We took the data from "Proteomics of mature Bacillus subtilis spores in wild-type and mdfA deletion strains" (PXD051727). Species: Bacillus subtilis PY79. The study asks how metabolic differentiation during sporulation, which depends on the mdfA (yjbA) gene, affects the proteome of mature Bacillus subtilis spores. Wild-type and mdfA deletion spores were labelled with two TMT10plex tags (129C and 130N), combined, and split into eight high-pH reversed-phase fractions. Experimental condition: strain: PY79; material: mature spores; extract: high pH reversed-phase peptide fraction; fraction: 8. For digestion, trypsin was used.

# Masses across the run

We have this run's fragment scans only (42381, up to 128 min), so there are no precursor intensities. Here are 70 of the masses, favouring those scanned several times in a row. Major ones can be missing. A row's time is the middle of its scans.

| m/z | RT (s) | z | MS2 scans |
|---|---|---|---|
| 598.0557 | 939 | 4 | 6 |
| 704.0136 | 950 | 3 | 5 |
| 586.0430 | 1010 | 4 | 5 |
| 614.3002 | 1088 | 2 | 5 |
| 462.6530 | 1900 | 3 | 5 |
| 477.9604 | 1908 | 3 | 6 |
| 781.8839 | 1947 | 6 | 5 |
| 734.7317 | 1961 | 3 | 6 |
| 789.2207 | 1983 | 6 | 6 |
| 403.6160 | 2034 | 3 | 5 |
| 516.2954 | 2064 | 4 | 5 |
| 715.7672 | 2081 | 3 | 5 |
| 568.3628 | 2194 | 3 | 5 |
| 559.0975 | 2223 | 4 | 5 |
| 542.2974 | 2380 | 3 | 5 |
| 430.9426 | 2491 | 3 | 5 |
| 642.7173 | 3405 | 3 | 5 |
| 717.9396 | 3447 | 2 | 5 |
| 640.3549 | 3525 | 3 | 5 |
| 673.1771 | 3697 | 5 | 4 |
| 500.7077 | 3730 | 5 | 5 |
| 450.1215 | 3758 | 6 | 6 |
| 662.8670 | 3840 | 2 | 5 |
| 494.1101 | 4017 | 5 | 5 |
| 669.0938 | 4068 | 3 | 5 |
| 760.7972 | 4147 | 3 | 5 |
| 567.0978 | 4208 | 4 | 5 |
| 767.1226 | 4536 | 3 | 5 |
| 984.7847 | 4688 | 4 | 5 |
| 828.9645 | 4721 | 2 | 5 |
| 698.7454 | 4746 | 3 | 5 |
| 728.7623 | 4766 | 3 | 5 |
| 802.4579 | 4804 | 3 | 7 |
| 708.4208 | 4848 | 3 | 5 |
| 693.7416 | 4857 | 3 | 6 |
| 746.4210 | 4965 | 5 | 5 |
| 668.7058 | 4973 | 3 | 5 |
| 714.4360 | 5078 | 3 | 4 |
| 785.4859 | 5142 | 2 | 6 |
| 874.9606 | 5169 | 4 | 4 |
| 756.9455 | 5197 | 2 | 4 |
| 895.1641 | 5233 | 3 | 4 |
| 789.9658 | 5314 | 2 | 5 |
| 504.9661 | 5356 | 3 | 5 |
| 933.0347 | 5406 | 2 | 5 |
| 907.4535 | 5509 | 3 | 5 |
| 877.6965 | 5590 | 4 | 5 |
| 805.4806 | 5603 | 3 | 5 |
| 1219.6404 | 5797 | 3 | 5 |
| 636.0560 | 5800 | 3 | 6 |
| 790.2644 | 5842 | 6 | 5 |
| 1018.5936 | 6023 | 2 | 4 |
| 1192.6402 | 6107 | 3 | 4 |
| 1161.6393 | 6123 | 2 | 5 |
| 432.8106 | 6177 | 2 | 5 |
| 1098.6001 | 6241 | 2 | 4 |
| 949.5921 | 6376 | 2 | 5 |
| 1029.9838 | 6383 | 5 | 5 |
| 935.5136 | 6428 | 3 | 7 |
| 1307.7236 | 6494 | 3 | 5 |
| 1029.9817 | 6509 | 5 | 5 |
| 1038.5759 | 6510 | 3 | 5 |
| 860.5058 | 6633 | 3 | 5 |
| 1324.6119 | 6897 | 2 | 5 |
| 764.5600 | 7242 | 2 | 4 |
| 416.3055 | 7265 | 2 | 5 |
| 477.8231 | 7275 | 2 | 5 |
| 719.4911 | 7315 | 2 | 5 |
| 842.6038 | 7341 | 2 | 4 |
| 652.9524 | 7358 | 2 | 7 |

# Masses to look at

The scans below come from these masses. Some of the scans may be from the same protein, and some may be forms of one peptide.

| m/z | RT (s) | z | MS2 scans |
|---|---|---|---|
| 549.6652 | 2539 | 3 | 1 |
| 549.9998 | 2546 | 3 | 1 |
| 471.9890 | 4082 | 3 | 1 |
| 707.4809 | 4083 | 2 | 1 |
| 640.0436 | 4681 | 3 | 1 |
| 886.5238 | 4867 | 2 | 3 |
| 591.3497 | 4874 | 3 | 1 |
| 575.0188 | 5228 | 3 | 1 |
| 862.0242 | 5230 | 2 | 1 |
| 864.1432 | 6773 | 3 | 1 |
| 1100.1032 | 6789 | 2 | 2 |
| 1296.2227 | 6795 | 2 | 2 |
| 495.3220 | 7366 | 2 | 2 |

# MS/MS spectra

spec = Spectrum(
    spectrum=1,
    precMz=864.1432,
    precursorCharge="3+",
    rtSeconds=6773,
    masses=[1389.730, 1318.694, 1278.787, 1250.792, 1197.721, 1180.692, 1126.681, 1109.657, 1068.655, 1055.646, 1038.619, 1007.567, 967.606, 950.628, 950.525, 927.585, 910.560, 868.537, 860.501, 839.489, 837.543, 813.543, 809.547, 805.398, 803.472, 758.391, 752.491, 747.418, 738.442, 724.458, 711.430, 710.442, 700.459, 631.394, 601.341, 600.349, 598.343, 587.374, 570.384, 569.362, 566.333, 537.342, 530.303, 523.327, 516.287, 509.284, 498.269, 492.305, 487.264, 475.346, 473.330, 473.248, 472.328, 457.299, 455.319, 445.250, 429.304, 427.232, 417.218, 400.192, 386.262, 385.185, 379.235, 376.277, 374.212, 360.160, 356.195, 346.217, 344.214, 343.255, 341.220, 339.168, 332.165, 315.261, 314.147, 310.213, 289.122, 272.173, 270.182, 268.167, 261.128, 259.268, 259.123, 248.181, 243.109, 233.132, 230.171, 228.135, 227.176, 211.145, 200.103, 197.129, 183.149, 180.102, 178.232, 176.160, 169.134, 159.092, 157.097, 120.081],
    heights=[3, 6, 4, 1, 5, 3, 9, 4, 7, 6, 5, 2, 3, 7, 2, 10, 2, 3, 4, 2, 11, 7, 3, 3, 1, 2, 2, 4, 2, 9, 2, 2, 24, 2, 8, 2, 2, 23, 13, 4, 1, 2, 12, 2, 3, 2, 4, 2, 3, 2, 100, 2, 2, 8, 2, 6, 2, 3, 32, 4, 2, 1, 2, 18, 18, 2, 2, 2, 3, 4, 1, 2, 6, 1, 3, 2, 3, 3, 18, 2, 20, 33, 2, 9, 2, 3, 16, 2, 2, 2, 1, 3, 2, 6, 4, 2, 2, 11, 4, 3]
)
Best candidate: (tmt)-NILPGLIWAGGNM(ox)FLFISQPR selected as M+1
Confidence in the match: more likely than not
Other candidates: (tmt)-NILPGLIWAGGN(deam)M(ox)FLFISQPR [less likely]; (tmt)-NILPGLIW(ox)AGGNMFLFISQPR selected as M+1 [less likely]
From: Glucose uptake protein GlcU (glcU, P40420)
Ions assigned under the best match: 120.081 Imm-F, 159.092 Imm-W, 230.171 intact tag, 272.173 y2, 344.214 b1, 374.212 y6++, 429.304 a2, 457.299 b2, 487.264 y4, 570.384 b3, 600.349 y5, 724.458 b5, 747.418 y6, 809.547 a6, 837.543 b6, 860.501 y7, 950.628 b7, 1007.567 y8, 1318.694 y12-CH4SO, 1389.730 y13-CH4SO

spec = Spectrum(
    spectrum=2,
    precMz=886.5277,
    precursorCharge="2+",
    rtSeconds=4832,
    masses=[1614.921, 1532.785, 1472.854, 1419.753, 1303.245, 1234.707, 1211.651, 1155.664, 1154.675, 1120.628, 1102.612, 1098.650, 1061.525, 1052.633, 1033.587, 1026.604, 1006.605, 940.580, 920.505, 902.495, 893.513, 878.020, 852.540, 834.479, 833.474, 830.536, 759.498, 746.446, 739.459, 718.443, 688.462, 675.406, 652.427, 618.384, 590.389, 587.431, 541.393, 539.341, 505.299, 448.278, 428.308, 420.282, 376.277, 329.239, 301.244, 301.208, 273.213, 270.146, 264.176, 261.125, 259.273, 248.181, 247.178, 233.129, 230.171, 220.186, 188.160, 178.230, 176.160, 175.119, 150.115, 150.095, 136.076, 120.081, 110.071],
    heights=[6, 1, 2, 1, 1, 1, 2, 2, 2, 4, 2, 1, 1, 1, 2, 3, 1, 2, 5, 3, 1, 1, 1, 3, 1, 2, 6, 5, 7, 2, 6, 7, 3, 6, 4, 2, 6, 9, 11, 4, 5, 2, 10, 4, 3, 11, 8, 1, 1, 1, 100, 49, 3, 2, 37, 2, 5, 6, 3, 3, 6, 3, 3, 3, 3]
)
Best candidate: (tmt)-AFGLGASSLSLYK(tmt)
Confidence in the match: highly likely
From: Lactate utilization protein B (lutB, O07021)
Ions assigned: 120.081 Imm-F, 136.076 Imm-Y, 230.171 intact tag, 273.213 a1, 301.208 b1, 376.277 y1, 420.282 a2, 448.278 b2, 505.299 b3, 539.341 y2, 590.389 a4, 618.384 b4, 652.427 y3, 675.406 b5, 739.459 y4, 746.446 b6, 833.474 b7, 852.540 y5, 878.020 p-NH3++, 902.495 b8-H2O, 920.505 b8, 1026.604 y7, 1033.587 b9, 1102.612 b10-H2O, 1120.628 b10, 1154.675 y9

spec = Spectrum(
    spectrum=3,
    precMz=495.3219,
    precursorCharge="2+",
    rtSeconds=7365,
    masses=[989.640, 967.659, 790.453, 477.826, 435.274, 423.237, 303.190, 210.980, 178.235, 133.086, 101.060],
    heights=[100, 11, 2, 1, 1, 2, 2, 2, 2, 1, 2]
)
Best candidate: none found

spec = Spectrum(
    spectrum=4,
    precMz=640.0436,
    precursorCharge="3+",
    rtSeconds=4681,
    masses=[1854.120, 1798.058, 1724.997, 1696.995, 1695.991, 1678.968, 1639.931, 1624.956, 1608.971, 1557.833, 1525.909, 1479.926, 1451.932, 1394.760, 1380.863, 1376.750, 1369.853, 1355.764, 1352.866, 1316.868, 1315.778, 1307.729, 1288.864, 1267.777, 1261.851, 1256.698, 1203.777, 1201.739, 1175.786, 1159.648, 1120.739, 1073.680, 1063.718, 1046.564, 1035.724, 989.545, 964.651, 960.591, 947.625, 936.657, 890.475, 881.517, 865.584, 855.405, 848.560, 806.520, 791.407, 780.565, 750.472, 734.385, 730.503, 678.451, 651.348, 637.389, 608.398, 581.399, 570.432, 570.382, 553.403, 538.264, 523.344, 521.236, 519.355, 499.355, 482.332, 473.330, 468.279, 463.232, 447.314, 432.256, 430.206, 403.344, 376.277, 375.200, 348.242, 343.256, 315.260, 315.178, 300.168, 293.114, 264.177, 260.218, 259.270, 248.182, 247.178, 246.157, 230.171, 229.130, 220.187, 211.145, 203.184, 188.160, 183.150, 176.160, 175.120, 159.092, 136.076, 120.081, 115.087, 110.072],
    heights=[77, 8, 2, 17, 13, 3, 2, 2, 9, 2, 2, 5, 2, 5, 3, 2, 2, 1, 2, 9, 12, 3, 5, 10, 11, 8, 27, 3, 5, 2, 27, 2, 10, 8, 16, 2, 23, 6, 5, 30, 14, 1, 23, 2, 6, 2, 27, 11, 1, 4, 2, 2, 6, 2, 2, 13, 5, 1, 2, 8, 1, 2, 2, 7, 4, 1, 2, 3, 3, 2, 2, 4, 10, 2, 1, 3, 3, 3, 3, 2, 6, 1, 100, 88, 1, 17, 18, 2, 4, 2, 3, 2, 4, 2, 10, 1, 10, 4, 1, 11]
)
Best candidate: (tmt)-IRVPLGVVGM(ox)IYEAR
Confidence in the match: almost certain
From: Gamma-glutamyl phosphate reductase (proA, P39821)
Ions assigned: 136.076 Imm-Y, 175.120 y1, 229.130 y2-NH3, 230.171 intact tag, 246.157 y2, 315.260 a1, 343.256 b1, 348.242 b4++, 375.200 y3, 482.332 b2-NH3, 499.355 b2, 521.236 y4-NH3, 538.264 y4, 570.432 a3, 581.399 b3-NH3, 651.348 y5, 678.451 b4-NH3, 734.385 y6-CH4SO, 791.407 y7-CH4SO, 848.560 b6-NH3, 855.405 y7, 865.584 b6, 890.475 y8-CH4SO, 936.657 a7, 947.625 b7-NH3, 964.651 b7, 989.545 y9-CH4SO, 1035.724 a8, 1046.564 y10-CH4SO, 1063.718 b8, 1120.739 b9, 1159.648 y11-CH4SO, 1203.777 b10-CH4SO, 1256.698 y12-CH4SO, 1267.777 b10, 1316.868 b11-CH4SO, 1352.866 a11, 1355.764 y13-CH4SO, 1380.863 b11, 1479.926 b12-CH4SO, 1525.909 b12-H2O, 1608.971 b13-CH4SO

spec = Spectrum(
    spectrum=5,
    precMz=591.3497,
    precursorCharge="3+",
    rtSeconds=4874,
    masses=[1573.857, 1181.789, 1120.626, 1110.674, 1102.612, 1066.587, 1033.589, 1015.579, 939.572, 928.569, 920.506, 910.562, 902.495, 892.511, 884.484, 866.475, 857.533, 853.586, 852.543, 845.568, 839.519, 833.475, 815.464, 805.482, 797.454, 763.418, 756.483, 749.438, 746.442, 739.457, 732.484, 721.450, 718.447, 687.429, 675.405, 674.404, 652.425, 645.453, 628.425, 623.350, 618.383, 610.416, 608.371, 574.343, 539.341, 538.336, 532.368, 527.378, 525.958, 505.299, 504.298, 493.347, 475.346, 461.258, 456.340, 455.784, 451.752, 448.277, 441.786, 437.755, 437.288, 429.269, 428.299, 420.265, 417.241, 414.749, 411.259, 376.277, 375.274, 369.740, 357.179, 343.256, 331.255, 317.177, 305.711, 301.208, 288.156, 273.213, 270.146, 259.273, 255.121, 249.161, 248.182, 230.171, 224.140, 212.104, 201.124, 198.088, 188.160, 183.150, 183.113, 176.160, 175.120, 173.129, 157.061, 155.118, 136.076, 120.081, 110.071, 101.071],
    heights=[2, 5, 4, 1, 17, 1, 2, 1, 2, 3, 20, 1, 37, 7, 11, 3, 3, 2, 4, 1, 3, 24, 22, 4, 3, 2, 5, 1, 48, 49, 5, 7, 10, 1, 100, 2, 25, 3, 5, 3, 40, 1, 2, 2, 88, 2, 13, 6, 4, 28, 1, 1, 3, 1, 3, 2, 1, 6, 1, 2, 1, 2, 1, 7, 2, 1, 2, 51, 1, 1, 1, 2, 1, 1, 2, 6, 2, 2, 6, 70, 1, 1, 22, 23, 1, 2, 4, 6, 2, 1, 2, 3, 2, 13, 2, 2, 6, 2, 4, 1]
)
The same neutral mass as scan 2, in a different charge state. The peaks in common include that scan's b8, b9, b10, y1, y2, y3, y4 and y5.
Best candidate: (tmt)-AFGLGASSLSLYK(tmt)
Confidence in the match: almost certain
From: Lactate utilization protein B (lutB, O07021)
Ions assigned: 120.081 Imm-F, 136.076 Imm-Y, 173.129 int SL-CO, 183.113 int SL-H2O, 201.124 int SL, 230.171 intact tag, 270.146 int SSL-H2O, 273.213 a1, 288.156 int SSL, 301.208 b1, 376.277 y1, 448.277 b2, 505.299 b3, 539.341 y2, 618.383 b4, 652.425 y3, 675.405 b5, 718.447 a6, 721.450 y4-H2O, 739.457 y4, 746.442 b6, 805.482 a7, 815.464 b7-H2O, 833.475 b7, 852.543 y5, 892.511 a8, 902.495 b8-H2O, 920.506 b8, 939.572 y6, 1015.579 b9-H2O, 1033.589 b9, 1102.612 b10-H2O, 1120.626 b10

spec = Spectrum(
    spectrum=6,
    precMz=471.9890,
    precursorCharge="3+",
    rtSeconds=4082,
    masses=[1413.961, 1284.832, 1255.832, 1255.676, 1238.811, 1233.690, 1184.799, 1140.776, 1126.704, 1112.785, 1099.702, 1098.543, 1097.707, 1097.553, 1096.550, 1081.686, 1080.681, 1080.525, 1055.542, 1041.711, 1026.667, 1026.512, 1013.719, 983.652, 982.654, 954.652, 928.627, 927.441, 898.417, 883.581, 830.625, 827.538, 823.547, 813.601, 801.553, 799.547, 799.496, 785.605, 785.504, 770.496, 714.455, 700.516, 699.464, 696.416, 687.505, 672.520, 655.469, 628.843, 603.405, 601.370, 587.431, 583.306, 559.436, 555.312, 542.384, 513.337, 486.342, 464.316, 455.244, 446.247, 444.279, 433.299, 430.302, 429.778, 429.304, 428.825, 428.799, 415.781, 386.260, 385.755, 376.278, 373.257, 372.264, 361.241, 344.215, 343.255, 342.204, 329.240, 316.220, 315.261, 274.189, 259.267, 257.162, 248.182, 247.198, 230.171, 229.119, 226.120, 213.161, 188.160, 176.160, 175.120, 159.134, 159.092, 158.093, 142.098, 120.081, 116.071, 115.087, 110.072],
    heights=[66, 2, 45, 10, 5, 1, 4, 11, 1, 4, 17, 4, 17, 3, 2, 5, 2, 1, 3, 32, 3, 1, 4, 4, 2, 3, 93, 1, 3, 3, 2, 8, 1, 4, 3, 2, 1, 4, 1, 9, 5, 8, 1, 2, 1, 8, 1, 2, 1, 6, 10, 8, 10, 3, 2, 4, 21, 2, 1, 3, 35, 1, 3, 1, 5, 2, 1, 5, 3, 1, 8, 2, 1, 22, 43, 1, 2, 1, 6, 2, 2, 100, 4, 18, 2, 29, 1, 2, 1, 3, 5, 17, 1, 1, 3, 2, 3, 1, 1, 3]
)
Best candidate: (tmt)-K(tmt)LIDLVVR
Confidence in the match: almost certain
From: Gamma-glutamyl phosphate reductase (proA, P39821)
Ions assigned: 158.093 y1-NH3, 175.120 y1, 230.171 intact tag, 257.162 y2-NH3, 274.189 y2, 342.204 int LID, 373.257 y3, 486.342 y4, 559.436 a1, 587.431 b1, 601.370 y5, 672.520 a2, 700.516 b2, 714.455 y6, 785.605 a3, 813.601 b3, 827.538 y7, 928.627 b4, 1013.719 a5, 1041.711 b5, 1112.785 a6, 1140.776 b6, 1413.961 p

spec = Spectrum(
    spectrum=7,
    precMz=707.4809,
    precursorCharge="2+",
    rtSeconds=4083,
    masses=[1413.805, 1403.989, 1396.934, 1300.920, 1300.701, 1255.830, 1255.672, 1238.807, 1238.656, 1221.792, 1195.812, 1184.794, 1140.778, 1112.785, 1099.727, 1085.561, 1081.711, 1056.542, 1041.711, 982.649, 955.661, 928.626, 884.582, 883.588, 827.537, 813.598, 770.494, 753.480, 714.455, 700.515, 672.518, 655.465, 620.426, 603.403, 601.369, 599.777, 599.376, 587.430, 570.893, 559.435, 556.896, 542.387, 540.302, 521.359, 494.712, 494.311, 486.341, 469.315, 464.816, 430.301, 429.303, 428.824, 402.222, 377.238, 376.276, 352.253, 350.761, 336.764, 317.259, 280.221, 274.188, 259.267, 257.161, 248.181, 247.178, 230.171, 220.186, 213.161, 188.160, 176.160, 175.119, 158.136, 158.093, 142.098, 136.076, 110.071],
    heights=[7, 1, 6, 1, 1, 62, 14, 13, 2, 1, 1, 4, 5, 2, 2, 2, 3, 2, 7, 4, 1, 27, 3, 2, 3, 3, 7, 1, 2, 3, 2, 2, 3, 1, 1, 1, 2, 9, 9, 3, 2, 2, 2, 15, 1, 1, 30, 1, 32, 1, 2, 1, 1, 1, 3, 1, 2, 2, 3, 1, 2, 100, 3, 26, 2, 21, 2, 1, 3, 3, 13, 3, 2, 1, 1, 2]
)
The same neutral mass as scan 6, at another charge and at about the same time. Recurring here: that scan's b5, b6, y1, y2, y4, y5, y6 and y7.
Best candidate: (tmt)-K(tmt)LIDLVVR
Confidence in the match: almost certain
From: Gamma-glutamyl phosphate reductase (proA, P39821)
Ions assigned: 158.093 y1-NH3, 175.119 y1, 230.171 intact tag, 257.161 y2-NH3, 274.188 y2, 464.816 b4++, 469.315 y4-NH3, 486.341 y4, 521.359 b5++, 559.435 a1, 570.893 b6++, 587.430 b1, 601.369 y5, 620.426 b7++, 672.518 a2, 700.515 b2, 714.455 y6, 813.598 b3, 827.537 y7, 928.626 b4, 1041.711 b5, 1112.785 a6, 1140.778 b6

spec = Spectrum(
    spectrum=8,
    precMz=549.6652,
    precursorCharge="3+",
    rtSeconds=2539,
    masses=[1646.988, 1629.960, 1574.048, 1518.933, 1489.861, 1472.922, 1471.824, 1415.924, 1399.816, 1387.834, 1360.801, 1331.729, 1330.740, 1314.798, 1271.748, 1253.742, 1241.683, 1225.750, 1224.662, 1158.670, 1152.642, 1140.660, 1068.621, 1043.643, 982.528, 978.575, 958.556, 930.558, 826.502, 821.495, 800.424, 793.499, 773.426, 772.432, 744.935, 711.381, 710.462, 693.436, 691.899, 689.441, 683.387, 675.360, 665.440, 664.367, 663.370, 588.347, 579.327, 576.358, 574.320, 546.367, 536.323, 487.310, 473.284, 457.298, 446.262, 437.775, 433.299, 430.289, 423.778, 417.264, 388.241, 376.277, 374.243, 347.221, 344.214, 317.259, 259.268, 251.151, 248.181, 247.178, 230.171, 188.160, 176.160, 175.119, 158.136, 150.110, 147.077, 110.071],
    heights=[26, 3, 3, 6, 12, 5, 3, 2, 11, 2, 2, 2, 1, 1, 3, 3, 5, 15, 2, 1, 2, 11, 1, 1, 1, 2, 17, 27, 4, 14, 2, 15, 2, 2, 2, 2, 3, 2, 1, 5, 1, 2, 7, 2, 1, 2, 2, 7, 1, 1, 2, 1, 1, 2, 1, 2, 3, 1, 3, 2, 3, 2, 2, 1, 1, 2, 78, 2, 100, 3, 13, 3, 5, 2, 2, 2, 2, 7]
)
Best candidate: (tmt)-LHNNIHLAEK(tmt)
Confidence in the match: less likely
From: Protein RocB (rocB, P39635), if the peptide is right
Ions assigned: 110.071 Imm-H, 230.171 intact tag, 376.277 y1, 487.310 y2-H2O, 536.323 b7++, 576.358 y3, 689.441 y4, 821.495 b5, 826.502 y5, 958.556 b6, 1646.988 p

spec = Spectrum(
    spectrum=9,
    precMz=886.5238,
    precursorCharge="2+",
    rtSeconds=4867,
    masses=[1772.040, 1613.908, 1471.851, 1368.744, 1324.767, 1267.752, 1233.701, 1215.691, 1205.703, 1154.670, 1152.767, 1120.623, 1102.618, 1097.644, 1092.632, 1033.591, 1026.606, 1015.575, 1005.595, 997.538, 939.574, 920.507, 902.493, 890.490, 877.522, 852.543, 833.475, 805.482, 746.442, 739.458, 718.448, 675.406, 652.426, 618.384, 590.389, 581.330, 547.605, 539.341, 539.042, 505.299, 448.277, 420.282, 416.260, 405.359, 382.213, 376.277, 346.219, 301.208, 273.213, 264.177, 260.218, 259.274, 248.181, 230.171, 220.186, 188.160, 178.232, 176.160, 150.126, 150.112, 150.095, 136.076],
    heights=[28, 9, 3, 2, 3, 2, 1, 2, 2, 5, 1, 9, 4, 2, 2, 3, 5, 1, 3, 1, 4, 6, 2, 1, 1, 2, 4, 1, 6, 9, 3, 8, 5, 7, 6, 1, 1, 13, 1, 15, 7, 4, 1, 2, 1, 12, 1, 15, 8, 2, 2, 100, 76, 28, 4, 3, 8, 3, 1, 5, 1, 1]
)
The same neutral mass as scan 5, at another charge and at about the same time. The peaks in common include scan 5's b9, b10, y1, y2, y3, y4, y5 and y6.
Best candidate: (tmt)-AFGLGASSLSLYK(tmt)
Confidence in the match: almost certain
From: Lactate utilization protein B (lutB, O07021)
Ions assigned: 136.076 Imm-Y, 230.171 intact tag, 273.213 a1, 301.208 b1, 376.277 y1, 420.282 a2, 448.277 b2, 505.299 b3, 539.341 y2, 590.389 a4, 618.384 b4, 652.426 y3, 675.406 b5, 718.448 a6, 739.458 y4, 746.442 b6, 805.482 a7, 833.475 b7, 852.543 y5, 877.522 p-H2O++, 902.493 b8-H2O, 920.507 b8, 939.574 y6, 1005.595 a9, 1015.575 b9-H2O, 1026.606 y7, 1033.591 b9, 1092.632 a10, 1097.644 y8, 1102.618 b10-H2O, 1120.623 b10, 1154.670 y9, 1215.691 b11-H2O, 1233.701 b11, 1267.752 y10, 1324.767 y11, 1471.851 y12, 1772.040 p

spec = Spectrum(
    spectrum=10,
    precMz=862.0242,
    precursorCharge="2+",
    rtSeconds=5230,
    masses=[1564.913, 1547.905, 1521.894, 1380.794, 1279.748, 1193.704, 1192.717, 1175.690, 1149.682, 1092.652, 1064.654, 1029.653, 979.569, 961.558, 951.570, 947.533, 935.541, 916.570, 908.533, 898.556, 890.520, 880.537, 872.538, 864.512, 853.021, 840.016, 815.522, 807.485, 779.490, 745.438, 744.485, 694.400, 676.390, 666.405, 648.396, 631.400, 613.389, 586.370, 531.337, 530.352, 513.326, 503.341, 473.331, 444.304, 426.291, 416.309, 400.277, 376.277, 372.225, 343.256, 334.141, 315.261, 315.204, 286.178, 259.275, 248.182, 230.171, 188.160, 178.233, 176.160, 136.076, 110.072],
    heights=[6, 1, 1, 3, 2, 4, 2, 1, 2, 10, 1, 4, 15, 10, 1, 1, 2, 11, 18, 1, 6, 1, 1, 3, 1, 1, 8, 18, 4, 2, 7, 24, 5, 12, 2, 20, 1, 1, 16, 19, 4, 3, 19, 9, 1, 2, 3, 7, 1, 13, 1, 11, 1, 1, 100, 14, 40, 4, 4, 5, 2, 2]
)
Best candidate: (tmt)-LTSYITALTGPK(tmt)
Confidence in the match: almost certain
From: Lactate utilization protein B (lutB, O07021)
Ions assigned: 136.076 Imm-Y, 230.171 intact tag, 286.178 int ITA, 315.261 a1, 343.256 b1, 376.277 y1, 416.309 a2, 426.291 b2-H2O, 444.304 b2, 473.331 y2, 503.341 a3, 513.326 b3-H2O, 530.352 y3, 531.337 b3, 613.389 y4-H2O, 631.400 y4, 666.405 a4, 676.390 b4-H2O, 694.400 b4, 744.485 y5, 779.490 a5, 807.485 b5, 815.522 y6, 853.021 p-H2O++, 880.537 a6, 890.520 b6-H2O, 898.556 y7-H2O, 908.533 b6, 916.570 y7, 951.570 a7, 961.558 b7-H2O, 979.569 b7, 1029.653 y8, 1064.654 a8, 1092.652 b8, 1175.690 b9-H2O, 1192.717 y9, 1193.704 b9, 1279.748 y10, 1380.794 y11

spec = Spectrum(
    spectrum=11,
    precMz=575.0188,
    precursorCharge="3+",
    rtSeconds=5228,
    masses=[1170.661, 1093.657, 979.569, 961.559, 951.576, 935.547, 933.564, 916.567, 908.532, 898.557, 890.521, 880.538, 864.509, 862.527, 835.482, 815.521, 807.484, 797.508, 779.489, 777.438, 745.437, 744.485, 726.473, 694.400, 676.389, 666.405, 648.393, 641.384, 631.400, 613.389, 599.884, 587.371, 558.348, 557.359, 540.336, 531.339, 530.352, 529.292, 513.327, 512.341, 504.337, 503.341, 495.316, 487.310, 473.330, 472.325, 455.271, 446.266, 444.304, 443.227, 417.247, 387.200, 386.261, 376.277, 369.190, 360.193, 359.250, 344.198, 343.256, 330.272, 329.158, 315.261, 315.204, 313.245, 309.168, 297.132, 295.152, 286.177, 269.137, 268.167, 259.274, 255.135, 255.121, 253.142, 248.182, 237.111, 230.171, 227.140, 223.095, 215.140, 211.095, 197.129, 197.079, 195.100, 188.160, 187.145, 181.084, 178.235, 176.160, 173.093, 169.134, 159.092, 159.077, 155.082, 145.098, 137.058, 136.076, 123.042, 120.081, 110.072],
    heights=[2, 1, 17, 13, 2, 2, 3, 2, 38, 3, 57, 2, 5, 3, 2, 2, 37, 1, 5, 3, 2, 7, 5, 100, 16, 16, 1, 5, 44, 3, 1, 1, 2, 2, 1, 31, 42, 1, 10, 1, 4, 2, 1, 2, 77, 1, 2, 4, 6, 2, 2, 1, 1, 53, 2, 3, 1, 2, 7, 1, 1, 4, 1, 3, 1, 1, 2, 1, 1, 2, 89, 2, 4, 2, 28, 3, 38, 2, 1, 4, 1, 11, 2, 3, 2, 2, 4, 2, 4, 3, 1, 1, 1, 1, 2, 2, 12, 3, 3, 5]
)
Same neutral mass as scan 10, at another charge and at about the same time. Shared peaks include that scan's b7, y1, y2, y3, y4, y5, y6 and y7.
Best candidate: (tmt)-LTSYITALTGPK(tmt)
Confidence in the match: almost certain
From: Lactate utilization protein B (lutB, O07021)
Ions assigned: 136.076 Imm-Y, 145.098 int TA-CO, 155.082 int GP, 159.077 int TG, 173.093 int TA, 187.145 int IT-CO, 197.129 int IT-H2O, 215.140 int IT, 230.171 intact tag, 268.167 int ITA-H2O, 286.177 int ITA, 315.261 a1, 343.256 b1, 359.250 y1-NH3, 376.277 y1, 444.304 b2, 473.330 y2, 503.341 a3, 512.341 y3-H2O, 513.327 b3-H2O, 530.352 y3, 531.339 b3, 613.389 y4-H2O, 631.400 y4, 666.405 a4, 676.389 b4-H2O, 694.400 b4, 726.473 y5-H2O, 744.485 y5, 779.489 a5, 797.508 y6-H2O, 807.484 b5, 815.521 y6, 880.538 a6, 890.521 b6-H2O, 898.557 y7-H2O, 908.532 b6, 916.567 y7, 951.576 a7, 961.559 b7-H2O, 979.569 b7

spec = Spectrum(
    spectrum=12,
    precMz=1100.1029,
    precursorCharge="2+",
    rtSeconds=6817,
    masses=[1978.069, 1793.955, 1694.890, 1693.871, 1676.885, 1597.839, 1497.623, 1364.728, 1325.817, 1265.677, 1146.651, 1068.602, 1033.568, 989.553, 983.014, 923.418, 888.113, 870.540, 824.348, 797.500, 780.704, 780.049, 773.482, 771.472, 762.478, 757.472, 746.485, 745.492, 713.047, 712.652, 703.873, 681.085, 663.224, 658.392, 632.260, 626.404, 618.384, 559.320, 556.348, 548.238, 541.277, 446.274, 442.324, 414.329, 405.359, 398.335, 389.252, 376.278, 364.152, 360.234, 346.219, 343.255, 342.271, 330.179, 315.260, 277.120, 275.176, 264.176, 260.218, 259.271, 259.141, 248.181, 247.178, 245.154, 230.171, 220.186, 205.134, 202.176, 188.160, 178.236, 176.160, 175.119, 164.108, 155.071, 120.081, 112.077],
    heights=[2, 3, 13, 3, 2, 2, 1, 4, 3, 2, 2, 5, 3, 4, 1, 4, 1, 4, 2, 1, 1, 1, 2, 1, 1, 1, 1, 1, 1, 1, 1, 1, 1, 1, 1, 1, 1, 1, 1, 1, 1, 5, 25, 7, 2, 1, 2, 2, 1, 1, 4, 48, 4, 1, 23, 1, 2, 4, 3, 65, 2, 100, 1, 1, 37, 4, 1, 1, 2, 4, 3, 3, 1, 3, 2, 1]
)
Best candidate: (tmt)-IVPSFSEFEVLVSM(ox)LTR
Confidence in the match: almost certain
From: Lactate utilization protein B (lutB, O07021)
Ions assigned: 120.081 Imm-F, 175.119 y1, 230.171 intact tag, 259.141 y2-NH3, 315.260 a1, 343.255 b1, 364.152 int FSE, 389.252 y3, 414.329 a2, 442.324 b2, 548.238 int PSFSE, 559.320 y5-CH4SO, 626.404 b4, 658.392 y6-CH4SO, 771.472 y7-CH4SO, 773.482 b5, 870.540 y8-CH4SO, 989.553 b7, 1146.651 y10-CH4SO, 1364.728 b10

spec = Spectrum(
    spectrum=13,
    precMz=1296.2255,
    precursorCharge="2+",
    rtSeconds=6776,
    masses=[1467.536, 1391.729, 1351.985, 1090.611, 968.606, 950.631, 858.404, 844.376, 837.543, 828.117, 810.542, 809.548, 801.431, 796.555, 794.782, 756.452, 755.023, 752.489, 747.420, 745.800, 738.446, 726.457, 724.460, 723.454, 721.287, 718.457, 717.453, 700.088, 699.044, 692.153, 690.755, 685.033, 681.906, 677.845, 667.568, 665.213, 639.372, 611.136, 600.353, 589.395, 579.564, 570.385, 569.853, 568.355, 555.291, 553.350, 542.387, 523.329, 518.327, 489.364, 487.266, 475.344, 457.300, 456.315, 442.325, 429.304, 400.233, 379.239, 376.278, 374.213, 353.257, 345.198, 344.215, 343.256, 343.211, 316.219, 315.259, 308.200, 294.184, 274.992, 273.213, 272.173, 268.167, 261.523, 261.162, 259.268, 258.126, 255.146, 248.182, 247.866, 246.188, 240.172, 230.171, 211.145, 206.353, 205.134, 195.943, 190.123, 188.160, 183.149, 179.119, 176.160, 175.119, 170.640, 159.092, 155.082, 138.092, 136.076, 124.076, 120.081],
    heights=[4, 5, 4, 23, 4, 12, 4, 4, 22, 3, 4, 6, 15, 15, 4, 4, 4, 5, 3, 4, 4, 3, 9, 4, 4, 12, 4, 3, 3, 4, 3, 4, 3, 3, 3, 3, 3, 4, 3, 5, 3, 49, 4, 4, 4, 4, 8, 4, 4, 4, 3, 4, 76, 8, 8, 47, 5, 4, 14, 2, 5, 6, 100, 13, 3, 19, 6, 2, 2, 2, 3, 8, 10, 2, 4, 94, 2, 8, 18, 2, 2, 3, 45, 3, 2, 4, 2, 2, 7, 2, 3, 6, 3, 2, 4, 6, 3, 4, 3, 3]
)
Best candidate: (tmt)-NILPGLIWAGGNM(ox)FLFISQPR selected as M+2
Confidence in the match: highly likely
Other candidates: (tmt)-NILPGLIW(ox)AGGNMFLFISQPR selected as M+2 [less likely]
From: Glucose uptake protein GlcU (glcU, P40420)
Ions assigned under the best match: 120.081 Imm-F, 155.082 int PG, 159.092 Imm-W, 175.119 y1, 183.149 int LP-CO, 211.145 int LP, 230.171 intact tag, 255.146 y2-NH3, 258.126 int WA, 261.162 int FL, 268.167 int LPG, 272.173 y2, 316.219 a1, 344.215 b1, 400.233 y3, 429.304 a2, 457.300 b2, 487.266 y4, 542.387 a3, 570.385 b3, 600.353 y5, 724.460 b5, 747.420 y6, 809.548 a6, 837.543 b6, 950.631 b7, 1090.611 y9-CH4SO

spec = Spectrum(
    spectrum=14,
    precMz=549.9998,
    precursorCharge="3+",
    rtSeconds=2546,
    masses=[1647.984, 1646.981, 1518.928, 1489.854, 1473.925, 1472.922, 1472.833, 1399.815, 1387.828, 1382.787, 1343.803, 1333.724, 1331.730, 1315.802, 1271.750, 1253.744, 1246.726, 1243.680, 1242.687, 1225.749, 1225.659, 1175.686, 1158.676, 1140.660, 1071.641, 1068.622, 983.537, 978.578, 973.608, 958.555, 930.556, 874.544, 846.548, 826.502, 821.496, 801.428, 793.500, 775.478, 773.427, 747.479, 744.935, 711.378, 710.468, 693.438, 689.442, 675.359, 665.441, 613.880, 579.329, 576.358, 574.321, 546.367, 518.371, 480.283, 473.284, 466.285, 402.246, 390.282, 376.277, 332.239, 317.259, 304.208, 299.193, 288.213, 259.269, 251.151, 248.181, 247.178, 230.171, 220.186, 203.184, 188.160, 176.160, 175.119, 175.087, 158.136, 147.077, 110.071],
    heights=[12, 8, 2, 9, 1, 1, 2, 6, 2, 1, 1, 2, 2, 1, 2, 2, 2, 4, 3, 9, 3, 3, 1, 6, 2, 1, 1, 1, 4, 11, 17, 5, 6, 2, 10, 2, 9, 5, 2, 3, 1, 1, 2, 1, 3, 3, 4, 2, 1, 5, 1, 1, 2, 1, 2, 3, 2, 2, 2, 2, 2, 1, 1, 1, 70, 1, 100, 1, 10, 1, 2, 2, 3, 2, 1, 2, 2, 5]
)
Best candidate: no confident match

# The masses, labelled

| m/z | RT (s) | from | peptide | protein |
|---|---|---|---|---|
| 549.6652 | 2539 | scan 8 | (tmt)-LHNNIHLAEK(tmt) (only a guess) | rocB, if the peptide is right |
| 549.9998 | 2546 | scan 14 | no label | - |
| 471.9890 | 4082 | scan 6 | (tmt)-K(tmt)LIDLVVR | proA |
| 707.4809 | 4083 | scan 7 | (tmt)-K(tmt)LIDLVVR | proA |
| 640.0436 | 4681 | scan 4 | (tmt)-IRVPLGVVGM(ox)IYEAR | proA |
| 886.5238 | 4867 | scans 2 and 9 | (tmt)-AFGLGASSLSLYK(tmt) | lutB |
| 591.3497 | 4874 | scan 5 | (tmt)-AFGLGASSLSLYK(tmt) | lutB |
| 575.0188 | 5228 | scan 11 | (tmt)-LTSYITALTGPK(tmt) | lutB |
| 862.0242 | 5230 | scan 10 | (tmt)-LTSYITALTGPK(tmt) | lutB |
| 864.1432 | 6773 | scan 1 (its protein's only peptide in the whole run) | (tmt)-NILPGLIWAGGNM(ox)FLFISQPR selected as M+1 (modification uncertain) | glcU (rests on one peptide) |
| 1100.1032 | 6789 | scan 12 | (tmt)-IVPSFSEFEVLVSM(ox)LTR | lutB |
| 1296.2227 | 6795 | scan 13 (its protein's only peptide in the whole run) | (tmt)-NILPGLIWAGGNM(ox)FLFISQPR selected as M+2 (site uncertain) | glcU (rests on one peptide) |
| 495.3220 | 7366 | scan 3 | no label | - |

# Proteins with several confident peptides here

- Scans 2, 5, 9, 10, 11 and 12: 3 peptides of Lactate utilization protein B (lutB, O07021). These scans cover residues 245-261, 268-279 and 407-419 of its 479 residues.
- Scans 4, 6 and 7: 2 peptides of Gamma-glutamyl phosphate reductase (proA, P39821). These scans cover residues 110-124 and 206-213 of its 415 residues.